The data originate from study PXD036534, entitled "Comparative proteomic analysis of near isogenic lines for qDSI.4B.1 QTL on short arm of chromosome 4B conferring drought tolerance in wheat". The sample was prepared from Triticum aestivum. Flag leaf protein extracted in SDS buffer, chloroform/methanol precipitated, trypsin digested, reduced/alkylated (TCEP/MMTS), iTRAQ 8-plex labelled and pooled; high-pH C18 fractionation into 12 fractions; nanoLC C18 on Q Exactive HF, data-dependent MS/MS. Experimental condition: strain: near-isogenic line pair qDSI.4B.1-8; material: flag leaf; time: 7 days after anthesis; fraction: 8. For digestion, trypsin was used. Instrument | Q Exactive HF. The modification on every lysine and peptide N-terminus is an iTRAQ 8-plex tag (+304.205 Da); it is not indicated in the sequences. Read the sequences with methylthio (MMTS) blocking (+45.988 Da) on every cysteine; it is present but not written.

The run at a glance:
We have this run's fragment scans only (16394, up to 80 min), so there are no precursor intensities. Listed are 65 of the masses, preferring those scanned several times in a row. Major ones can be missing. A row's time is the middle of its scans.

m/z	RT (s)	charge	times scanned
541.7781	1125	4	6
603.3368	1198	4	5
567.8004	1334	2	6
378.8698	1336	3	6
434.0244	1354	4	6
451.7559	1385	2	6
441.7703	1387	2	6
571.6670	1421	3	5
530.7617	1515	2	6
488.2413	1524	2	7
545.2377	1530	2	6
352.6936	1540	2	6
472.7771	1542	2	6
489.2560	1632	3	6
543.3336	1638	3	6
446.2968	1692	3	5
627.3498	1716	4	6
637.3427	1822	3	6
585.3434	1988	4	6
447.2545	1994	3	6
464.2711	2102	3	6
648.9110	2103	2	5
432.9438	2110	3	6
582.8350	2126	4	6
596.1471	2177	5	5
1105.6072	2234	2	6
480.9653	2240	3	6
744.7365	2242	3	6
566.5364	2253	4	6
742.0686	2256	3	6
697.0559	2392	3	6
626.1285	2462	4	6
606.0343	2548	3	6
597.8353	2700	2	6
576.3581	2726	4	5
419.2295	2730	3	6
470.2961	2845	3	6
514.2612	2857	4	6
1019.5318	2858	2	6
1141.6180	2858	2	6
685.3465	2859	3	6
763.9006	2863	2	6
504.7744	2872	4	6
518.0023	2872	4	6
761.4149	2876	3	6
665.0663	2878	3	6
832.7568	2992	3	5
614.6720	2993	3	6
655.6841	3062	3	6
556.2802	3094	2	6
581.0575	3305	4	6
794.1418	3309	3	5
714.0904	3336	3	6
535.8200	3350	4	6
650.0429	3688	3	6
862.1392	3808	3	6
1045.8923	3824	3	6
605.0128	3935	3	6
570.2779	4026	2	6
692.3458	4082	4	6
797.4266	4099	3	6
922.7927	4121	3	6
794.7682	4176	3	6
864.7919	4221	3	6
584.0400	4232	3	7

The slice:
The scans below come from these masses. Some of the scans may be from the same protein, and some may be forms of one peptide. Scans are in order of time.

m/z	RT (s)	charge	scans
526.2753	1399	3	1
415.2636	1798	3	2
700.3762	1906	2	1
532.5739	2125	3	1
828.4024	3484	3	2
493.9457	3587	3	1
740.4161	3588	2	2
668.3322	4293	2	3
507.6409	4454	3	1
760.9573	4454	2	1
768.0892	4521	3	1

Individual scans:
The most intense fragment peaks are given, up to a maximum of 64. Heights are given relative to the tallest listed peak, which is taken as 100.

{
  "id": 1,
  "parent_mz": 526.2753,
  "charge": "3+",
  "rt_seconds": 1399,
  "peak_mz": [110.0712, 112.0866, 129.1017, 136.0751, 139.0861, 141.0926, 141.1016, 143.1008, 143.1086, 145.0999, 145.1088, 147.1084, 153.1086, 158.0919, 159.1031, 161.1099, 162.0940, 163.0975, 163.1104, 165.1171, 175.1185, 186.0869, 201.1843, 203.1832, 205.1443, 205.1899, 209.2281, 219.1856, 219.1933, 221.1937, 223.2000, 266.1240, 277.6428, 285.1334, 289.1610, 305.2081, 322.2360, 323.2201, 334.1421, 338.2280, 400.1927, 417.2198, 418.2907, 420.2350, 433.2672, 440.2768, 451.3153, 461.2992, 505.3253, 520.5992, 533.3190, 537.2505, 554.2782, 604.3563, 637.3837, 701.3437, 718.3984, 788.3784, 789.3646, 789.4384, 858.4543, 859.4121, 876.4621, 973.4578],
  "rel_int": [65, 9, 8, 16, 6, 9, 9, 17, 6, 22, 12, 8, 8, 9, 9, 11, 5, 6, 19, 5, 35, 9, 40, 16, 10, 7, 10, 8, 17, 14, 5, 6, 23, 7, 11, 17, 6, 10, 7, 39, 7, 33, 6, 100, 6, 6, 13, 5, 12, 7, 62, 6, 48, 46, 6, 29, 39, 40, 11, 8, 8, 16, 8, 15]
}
Matched peaks:
y1 175.12
y2 289.16
y3 417.22
y4 554.28
y4 2+ 277.64
y5 701.34
y6 788.38
y7 859.41
y8 973.46
b1 420.24
b2 533.32
b3 604.36
b4 718.40
b5 789.44
b6 876.46
y1-NH3 158.09
y3-NH3 400.19
y4-NH3 537.25
b6-H2O 858.45
a2 505.33
prec-NH3 3+ 520.60
internal AN 186.09
internal HQ 266.12
internal FH 285.13
imm(H) 110.07
imm(R-NH3) 112.09
Potential peptides:
* DLANASFHQNR | confident, 99%
From: Proton pump-interactor 1 (A0A3B6MQZ0)

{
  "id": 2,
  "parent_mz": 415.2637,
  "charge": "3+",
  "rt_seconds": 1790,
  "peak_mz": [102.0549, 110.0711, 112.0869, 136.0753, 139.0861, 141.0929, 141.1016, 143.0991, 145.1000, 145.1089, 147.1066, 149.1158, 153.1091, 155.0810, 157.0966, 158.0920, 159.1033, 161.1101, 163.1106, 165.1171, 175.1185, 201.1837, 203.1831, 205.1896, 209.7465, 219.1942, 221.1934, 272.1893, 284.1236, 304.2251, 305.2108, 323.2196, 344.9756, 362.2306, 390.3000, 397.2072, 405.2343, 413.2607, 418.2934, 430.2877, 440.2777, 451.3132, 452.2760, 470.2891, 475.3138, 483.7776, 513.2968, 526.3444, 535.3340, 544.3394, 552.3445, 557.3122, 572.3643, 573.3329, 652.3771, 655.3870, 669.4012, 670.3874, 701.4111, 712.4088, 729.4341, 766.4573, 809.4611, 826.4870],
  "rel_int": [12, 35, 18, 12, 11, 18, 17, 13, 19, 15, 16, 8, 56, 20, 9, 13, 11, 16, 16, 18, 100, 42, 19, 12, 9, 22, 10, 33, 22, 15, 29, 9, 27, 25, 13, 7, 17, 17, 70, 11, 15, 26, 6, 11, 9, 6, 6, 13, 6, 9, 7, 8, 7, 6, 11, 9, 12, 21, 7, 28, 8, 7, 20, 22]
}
Matched peaks:
y1 175.12
y3 430.29
y4 2+ 272.19
y6 729.43
y7 826.49
b1 418.29
b3 572.36
b4 701.41
b7 2+ 535.33
y1-NH3 158.09
y3-NH3 413.26
y4-NH3 526.34
y5-NH3 655.39
y6-NH3 712.41
y7-NH3 809.46
y7-NH3 2+ 405.23
a1 390.30
internal PGE 284.12
internal PGEI 397.21
internal PGEIVR 652.38
imm(E) 102.05
imm(R-NH3) 112.09
tag ion 305.21
Potential peptides:
* LPGEIVRR | confident, 99%
From: Protein RETICULATA-RELATED 4, chloroplastic (LOC123054251, A0A3B5Y128)

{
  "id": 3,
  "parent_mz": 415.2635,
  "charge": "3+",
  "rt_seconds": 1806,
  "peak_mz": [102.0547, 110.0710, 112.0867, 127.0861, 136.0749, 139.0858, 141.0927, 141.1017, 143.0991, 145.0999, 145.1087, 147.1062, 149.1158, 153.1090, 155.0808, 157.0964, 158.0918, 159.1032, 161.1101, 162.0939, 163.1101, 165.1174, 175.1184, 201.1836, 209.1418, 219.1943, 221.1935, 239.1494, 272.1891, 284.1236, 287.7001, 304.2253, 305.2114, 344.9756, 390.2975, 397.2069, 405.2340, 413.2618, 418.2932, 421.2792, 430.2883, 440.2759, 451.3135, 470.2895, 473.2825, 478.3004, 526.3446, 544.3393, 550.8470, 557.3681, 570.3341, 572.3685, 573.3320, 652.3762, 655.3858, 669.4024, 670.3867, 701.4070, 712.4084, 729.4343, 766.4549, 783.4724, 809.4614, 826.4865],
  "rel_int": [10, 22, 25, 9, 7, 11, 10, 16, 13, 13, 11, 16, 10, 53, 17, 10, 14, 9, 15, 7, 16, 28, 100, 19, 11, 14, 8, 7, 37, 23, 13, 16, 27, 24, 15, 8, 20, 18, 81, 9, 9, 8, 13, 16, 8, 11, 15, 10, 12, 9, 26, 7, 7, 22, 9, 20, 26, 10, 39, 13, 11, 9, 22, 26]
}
Same precursor as scan 2 and at about the same time. Recurring here: that scan's b1, b3, b4, y1, y3, y4 2+, y6 and y7.
Matched peaks:
y1 175.12
y3 430.29
y4 2+ 272.19
y6 729.43
y7 826.49
b1 418.29
b3 572.37
b4 701.41
y1-NH3 158.09
y3-NH3 413.26
y4-NH3 526.34
y5-NH3 655.39
y6-NH3 712.41
y7-NH3 809.46
y7-NH3 2+ 405.23
a1 390.30
internal PGE 284.12
internal PGEI 397.21
internal PGEIVR 652.38
imm(E) 102.05
imm(R-NH3) 112.09
tag ion 305.21
Potential peptides:
* LPGEIVRR | confident, 99%
From: Protein RETICULATA-RELATED 4, chloroplastic (LOC123054251, A0A3B5Y128)

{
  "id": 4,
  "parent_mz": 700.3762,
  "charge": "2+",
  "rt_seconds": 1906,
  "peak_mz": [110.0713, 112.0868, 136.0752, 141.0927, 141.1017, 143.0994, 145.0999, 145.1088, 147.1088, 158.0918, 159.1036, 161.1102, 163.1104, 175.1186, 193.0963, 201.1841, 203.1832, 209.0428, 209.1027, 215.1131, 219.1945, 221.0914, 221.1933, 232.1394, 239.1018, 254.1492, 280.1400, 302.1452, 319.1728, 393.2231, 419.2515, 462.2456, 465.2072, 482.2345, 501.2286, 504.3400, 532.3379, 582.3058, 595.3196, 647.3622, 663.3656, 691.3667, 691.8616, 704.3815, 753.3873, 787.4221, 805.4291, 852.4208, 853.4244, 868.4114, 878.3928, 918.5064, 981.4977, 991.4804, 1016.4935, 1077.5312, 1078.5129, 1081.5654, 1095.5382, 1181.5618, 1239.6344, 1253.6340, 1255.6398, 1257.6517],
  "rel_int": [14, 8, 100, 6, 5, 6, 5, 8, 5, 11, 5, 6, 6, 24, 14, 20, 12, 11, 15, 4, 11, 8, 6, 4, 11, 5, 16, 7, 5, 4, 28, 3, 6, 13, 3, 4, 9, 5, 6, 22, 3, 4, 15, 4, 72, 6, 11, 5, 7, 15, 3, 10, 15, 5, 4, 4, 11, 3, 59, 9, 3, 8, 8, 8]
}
Matched peaks:
y1 175.12
y2 232.14
y3 319.17
y4 482.23
y5 595.32
y7 753.39
y8 868.41
y9 981.50
b1 419.25
b2 532.34
b3 647.36
b4 704.38
b5 805.43
b6 918.51
b7 1081.57
y1-NH3 158.09
y2-NH3 215.11
y3-NH3 302.15
y4-NH3 465.21
b5-H2O 787.42
a2 504.34
prec-H2O 2+ 691.37
prec-NH3 2+ 691.86
imm(R-NH3) 112.09
imm(Y) 136.08
Potential peptides:
* NLDGTLYSGR | confident, 99%
From: RRM domain-containing protein (A0A3B6QNW6)

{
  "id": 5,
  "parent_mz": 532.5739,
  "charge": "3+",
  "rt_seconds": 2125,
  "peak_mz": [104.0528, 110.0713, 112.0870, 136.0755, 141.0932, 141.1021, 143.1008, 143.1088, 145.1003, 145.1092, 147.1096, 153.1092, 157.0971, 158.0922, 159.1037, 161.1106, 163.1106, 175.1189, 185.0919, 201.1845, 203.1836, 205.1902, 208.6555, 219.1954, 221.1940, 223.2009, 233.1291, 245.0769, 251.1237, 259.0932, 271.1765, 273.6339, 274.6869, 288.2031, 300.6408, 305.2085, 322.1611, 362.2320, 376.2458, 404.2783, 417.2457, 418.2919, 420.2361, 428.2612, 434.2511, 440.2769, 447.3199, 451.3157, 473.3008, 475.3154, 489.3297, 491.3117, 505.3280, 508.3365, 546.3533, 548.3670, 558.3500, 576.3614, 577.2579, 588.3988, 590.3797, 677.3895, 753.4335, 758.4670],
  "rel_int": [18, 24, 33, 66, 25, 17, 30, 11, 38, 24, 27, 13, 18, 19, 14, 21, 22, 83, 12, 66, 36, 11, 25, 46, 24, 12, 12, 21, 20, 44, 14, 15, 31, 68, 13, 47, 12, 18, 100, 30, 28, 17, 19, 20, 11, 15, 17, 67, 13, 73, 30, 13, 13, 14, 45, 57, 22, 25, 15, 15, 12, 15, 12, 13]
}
Matched peaks: no ion series assigned
Potential peptides: unassigned

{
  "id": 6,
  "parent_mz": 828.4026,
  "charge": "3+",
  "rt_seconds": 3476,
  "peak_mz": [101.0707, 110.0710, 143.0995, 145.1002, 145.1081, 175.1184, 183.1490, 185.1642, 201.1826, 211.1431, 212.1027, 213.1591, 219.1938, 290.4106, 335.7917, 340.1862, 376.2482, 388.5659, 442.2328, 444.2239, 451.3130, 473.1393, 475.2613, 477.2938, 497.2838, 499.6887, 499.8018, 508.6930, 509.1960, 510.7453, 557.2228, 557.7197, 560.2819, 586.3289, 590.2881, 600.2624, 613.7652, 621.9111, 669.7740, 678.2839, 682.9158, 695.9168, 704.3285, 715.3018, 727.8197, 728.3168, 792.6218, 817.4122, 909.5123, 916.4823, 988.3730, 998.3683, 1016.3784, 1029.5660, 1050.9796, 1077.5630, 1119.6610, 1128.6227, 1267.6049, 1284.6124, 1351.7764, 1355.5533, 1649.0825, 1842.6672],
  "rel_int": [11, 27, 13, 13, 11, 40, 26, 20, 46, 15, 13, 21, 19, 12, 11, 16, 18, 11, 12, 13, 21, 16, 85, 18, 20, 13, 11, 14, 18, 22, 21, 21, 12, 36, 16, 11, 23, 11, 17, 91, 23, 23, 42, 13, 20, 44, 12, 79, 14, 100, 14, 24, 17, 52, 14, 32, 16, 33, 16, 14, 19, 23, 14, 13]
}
Matched peaks: no ion series assigned
Potential peptides: unidentified

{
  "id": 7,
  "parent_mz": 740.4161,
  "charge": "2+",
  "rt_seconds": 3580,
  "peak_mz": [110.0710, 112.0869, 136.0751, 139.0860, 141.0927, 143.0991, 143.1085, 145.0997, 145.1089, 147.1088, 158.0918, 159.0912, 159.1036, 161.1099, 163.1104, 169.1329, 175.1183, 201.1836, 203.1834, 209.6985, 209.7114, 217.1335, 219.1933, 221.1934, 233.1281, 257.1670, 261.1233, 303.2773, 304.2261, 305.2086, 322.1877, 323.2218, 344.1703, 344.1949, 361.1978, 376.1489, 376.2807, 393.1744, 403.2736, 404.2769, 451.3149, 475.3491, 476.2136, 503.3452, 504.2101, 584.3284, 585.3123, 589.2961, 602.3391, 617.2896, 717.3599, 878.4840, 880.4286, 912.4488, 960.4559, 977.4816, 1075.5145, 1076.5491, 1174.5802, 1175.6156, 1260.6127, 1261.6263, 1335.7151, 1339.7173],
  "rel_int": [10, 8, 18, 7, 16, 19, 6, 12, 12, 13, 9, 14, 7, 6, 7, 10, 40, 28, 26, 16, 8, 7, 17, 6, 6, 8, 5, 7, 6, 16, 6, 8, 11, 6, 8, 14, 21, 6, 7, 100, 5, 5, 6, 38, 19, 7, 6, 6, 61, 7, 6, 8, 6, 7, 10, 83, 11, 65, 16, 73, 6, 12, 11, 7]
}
Matched peaks:
y1 175.12
y2 361.20
y4 602.34
y5 717.36
y6 880.43
y7 977.48
y8 1076.55
b1 404.28
b2 503.35
b5 878.48
y1-NH3 158.09
y2-NH3 344.17
y4-H2O 584.33
y4-NH3 585.31
y7-NH3 960.46
a1 376.28
a2 475.35
internal PY-CO 233.13
internal PY 261.12
internal PYD 376.15
internal PYDQ 504.21
internal PYDQL 617.29
imm(R-NH3) 112.09
imm(Y) 136.08
imm(W) 159.09
Potential peptides:
* VVPYDQLWR | confident, 99%
From: Nudix hydrolase domain-containing protein (LOC123150239, A0A3B6RBW9)

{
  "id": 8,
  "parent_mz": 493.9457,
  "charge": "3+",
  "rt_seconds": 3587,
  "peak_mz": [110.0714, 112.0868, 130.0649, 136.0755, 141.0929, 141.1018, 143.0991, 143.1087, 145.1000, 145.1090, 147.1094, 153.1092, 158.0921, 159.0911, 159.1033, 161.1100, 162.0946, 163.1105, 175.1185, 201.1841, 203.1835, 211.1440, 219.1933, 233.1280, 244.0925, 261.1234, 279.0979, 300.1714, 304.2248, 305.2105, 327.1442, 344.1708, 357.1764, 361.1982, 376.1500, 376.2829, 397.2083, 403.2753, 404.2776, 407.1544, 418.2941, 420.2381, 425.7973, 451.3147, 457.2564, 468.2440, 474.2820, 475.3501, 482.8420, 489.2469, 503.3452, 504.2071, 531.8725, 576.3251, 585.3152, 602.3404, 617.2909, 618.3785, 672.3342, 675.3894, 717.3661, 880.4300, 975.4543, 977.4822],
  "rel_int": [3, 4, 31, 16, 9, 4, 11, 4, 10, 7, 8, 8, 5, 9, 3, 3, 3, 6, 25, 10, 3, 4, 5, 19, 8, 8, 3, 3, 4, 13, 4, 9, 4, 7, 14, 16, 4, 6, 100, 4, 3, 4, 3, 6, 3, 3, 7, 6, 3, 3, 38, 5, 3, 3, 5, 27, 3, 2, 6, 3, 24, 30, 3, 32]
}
Same neutral mass as scan 7, in a different charge state and at about the same time. Recurring here: scan 7's b1, b2, y1, y2, y4, y5, y6 and y7.
Matched peaks:
y1 175.12
y2 361.20
y3 474.28
y4 602.34
y5 717.37
y6 880.43
y7 977.48
y7 2+ 489.25
b1 404.28
b2 503.35
y1-NH3 158.09
y2-NH3 344.17
y3-NH3 457.26
y4-NH3 585.32
a1 376.28
a2 475.35
internal PY-CO 233.13
internal DQ 244.09
internal PY 261.12
internal YD 279.10
internal LW 300.17
internal DQL 357.18
internal PYD 376.15
internal YDQ 407.15
internal PYDQ 504.21
internal PYDQL 617.29
imm(R-NH3) 112.09
imm(Y) 136.08
imm(W) 159.09
tag ion 305.21
Potential peptides:
* VVPYDQLWR | confident, 99%
From: Nudix hydrolase domain-containing protein (LOC123150239, A0A3B6RBW9)

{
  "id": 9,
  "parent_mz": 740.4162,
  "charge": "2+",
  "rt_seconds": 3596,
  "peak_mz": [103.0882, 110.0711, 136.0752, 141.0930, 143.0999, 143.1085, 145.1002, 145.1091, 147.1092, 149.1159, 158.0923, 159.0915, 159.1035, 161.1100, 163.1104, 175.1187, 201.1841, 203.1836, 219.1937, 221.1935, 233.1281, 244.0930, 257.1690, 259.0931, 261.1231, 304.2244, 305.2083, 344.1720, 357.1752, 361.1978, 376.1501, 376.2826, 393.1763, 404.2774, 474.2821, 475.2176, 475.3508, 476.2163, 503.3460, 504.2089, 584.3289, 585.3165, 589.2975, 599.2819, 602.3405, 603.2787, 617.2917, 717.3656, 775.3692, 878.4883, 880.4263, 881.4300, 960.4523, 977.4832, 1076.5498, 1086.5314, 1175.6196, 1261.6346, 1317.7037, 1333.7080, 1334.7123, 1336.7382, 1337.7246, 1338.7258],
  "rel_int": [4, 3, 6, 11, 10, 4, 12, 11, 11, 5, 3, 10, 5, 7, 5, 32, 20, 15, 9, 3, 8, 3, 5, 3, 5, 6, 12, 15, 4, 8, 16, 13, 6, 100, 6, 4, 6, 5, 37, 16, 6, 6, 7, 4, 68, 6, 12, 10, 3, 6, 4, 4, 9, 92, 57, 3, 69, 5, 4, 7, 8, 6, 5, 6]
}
The same precursor as scan 7 and at about the same time. The peaks in common include scan 7's b5, y1, y2, y4, y5, y6, y7 and y8.
Matched peaks:
y1 175.12
y2 361.20
y3 474.28
y4 602.34
y5 717.37
y6 880.43
y7 977.48
y8 1076.55
b1 404.28
b2 503.35
b5 878.49
y1-NH3 158.09
y2-NH3 344.17
y4-H2O 584.33
y4-NH3 585.32
y7-NH3 960.45
a1 376.28
a2 475.35
internal PY-CO 233.13
internal DQ 244.09
internal PY 261.12
internal DQL 357.18
internal PYD 376.15
internal VPYD 475.22
internal PYDQ 504.21
internal PYDQL 617.29
imm(Y) 136.08
imm(W) 159.09
Potential peptides:
* VVPYDQLWR | confident, 99%
From: Nudix hydrolase domain-containing protein (LOC123150239, A0A3B6RBW9)

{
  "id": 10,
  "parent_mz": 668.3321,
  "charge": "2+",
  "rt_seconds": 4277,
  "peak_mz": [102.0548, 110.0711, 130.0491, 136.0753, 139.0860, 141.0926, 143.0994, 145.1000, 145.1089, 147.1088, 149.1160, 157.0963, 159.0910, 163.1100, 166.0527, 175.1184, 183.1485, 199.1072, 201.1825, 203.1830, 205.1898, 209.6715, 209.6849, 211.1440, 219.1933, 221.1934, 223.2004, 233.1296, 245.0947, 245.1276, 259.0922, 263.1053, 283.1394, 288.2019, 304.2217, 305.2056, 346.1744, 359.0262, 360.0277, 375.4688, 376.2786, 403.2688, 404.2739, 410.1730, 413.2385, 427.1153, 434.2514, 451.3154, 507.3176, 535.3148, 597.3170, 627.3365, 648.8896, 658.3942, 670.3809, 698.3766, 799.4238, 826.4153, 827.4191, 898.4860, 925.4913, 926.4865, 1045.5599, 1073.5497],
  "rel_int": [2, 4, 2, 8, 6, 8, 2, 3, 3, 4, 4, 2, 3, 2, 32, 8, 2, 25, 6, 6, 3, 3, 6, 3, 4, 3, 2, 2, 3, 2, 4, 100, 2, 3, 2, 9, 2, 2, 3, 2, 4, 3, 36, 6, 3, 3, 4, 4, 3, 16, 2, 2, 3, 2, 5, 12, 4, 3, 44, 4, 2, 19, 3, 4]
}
Matched peaks: no ion series assigned
Potential peptides: no confident match

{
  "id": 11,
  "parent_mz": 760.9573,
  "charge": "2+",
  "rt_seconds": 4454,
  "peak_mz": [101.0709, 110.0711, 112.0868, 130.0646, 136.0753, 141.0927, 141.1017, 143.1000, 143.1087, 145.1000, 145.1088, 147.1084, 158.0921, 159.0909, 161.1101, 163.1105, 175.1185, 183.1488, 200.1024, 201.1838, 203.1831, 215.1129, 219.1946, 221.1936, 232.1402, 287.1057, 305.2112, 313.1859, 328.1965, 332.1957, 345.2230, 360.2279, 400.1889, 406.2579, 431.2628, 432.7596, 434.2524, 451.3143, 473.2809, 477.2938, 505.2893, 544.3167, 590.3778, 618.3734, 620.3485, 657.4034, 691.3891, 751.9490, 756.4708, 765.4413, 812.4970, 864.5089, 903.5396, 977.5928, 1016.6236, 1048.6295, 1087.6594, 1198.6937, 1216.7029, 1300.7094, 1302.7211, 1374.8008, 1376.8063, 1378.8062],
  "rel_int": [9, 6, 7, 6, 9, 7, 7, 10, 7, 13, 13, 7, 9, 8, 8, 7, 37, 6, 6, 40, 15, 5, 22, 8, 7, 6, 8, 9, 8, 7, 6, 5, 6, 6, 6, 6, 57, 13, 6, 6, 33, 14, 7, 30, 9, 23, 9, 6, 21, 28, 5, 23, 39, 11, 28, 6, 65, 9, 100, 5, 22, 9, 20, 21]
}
Matched peaks:
y1 175.12
y2 232.14
y3 345.22
y4 473.28
y5 544.32
y6 657.40
y7 756.47
y8 903.54
y9 1016.62
y10 1087.66
b1 434.25
b2 505.29
b3 618.37
b4 765.44
b5 864.51
b6 977.59
b7 1048.63
y1-NH3 158.09
y2-NH3 215.11
y3-NH3 328.20
a1 406.26
a2 477.29
a3 590.38
prec-H2O 2+ 751.95
internal AQ 200.10
internal LAQ 313.19
internal ALF 332.20
internal LFV 360.23
internal ALFV 431.26
imm(Q) 101.07
imm(R-NH3) 112.09
tag ion 305.21
Potential peptides:
* EALFVLAQLGR | confident, 99%
From: Protein RETICULATA-RELATED 4, chloroplastic (LOC123054251, A0A3B5Y128)

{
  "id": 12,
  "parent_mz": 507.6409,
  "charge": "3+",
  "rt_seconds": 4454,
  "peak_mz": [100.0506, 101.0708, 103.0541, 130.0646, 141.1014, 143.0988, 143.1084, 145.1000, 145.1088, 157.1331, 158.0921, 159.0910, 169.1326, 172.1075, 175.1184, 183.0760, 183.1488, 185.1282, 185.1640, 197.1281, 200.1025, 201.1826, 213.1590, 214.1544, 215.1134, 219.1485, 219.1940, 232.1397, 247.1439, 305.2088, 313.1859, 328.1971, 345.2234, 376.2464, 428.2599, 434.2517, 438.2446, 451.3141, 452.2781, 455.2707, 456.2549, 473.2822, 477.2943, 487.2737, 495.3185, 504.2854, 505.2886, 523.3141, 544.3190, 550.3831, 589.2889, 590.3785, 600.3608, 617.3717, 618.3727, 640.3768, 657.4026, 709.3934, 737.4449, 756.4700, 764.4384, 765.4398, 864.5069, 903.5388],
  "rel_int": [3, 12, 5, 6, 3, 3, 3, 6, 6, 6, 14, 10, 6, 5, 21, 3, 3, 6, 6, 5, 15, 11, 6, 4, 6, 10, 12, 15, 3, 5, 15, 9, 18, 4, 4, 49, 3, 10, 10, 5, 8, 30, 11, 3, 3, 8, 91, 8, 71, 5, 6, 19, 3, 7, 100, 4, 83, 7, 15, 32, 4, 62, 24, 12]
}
The same neutral mass as scan 11, at another charge and at about the same time. The peaks in common include scan 11's y1, y2, y3, y4, y5, y6, y7 and y8.
Matched peaks:
y1 175.12
y2 232.14
y3 345.22
y4 473.28
y5 544.32
y6 657.40
y7 756.47
y8 903.54
b1 434.25
b2 505.29
b3 618.37
b4 765.44
b5 864.51
y1-NH3 158.09
y2-NH3 215.11
y3-NH3 328.20
y4-H2O 455.27
y4-NH3 456.25
y6-NH3 640.38
b3-H2O 600.36
a2 477.29
a3 590.38
a4 737.44
internal AL-CO 157.13
internal AQ-CO 172.11
internal AL 185.13
internal VL-CO 185.16
internal AQ 200.10
internal VL 213.16
internal FV-CO 219.15
internal FV 247.14
internal LAQ 313.19
imm(Q) 101.07
Potential peptides:
* EALFVLAQLGR | confident, 99%
From: Protein RETICULATA-RELATED 4, chloroplastic (LOC123054251, A0A3B5Y128)

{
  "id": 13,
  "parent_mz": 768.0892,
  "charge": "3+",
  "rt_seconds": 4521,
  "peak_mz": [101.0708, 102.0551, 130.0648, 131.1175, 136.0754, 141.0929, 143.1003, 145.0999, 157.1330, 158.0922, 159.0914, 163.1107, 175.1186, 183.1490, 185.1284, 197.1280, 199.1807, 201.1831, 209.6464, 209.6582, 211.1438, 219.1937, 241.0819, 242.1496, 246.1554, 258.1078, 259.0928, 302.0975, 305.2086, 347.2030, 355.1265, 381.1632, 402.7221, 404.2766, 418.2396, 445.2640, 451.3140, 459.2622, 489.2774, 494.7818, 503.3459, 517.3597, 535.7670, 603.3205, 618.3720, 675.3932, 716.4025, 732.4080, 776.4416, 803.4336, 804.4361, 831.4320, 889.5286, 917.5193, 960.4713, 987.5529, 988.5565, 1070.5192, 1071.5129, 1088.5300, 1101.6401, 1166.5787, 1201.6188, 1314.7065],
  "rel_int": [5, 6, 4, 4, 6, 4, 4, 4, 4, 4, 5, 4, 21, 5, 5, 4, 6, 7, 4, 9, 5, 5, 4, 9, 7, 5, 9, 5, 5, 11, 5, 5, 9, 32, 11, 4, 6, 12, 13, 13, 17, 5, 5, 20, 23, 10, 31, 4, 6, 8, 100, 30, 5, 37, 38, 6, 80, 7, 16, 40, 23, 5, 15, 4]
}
Matched peaks:
y1 175.12
y2 246.16
y3 347.20
y4 418.24
y5 489.28
y6 603.32
y7 716.40
y8 831.43
y9 960.47
y10 1088.53
y11 1201.62
y12 1314.71
b1 404.28
b2 503.35
b3 618.37
b4 675.39
b5 804.44
b6 917.52
b7 988.56
b8 1101.64
y1-NH3 158.09
y10-H2O 1070.52
y10-NH3 1071.51
y10-H2O 2+ 535.77
a5 776.44
a6 889.53
internal IA-CO 157.13
internal IA 185.13
internal LQ 242.15
internal QE 258.11
internal DGE 302.10
imm(Q) 101.07
imm(E) 102.06
Potential peptides:
* VVDGEIALLQEDLNAATAR | confident, 99%
From: Proton pump-interactor 1 (A0A3B6MQZ0)

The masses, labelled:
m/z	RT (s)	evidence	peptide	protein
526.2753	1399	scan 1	DLANASFHQNR	Proton pump-interactor 1 (A0A3B6MQZ0)
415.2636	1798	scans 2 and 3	LPGEIVRR	Protein RETICULATA-RELATED 4, chloroplastic (A0A3B5Y128)
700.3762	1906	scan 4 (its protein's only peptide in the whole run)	NLDGTLYSGR	RRM domain-containing protein (A0A3B6QNW6) (rests on one peptide)
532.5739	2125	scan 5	no label	-
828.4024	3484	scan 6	no label	-
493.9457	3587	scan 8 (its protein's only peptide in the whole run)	VVPYDQLWR	Nudix hydrolase domain-containing protein (A0A3B6RBW9) (rests on one peptide)
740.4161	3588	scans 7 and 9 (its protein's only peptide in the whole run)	VVPYDQLWR	Nudix hydrolase domain-containing protein (A0A3B6RBW9) (rests on one peptide)
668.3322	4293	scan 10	no label	-
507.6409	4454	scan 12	EALFVLAQLGR	Protein RETICULATA-RELATED 4, chloroplastic (A0A3B5Y128)
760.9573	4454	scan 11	EALFVLAQLGR	Protein RETICULATA-RELATED 4, chloroplastic (A0A3B5Y128)
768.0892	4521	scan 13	VVDGEIALLQEDLNAATAR	Proton pump-interactor 1 (A0A3B6MQZ0)

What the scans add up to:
- Scans 1 and 13: 2 peptides of Proton pump-interactor 1 (A0A3B6MQZ0). These scans cover residues 286-304 and 320-330 of its 638 residues.
- Scans 2, 3, 11 and 12: 2 peptides of Protein RETICULATA-RELATED 4, chloroplastic (LOC123054251, A0A3B5Y128). These scans cover residues 105-115 and 133-140 of its 384 residues.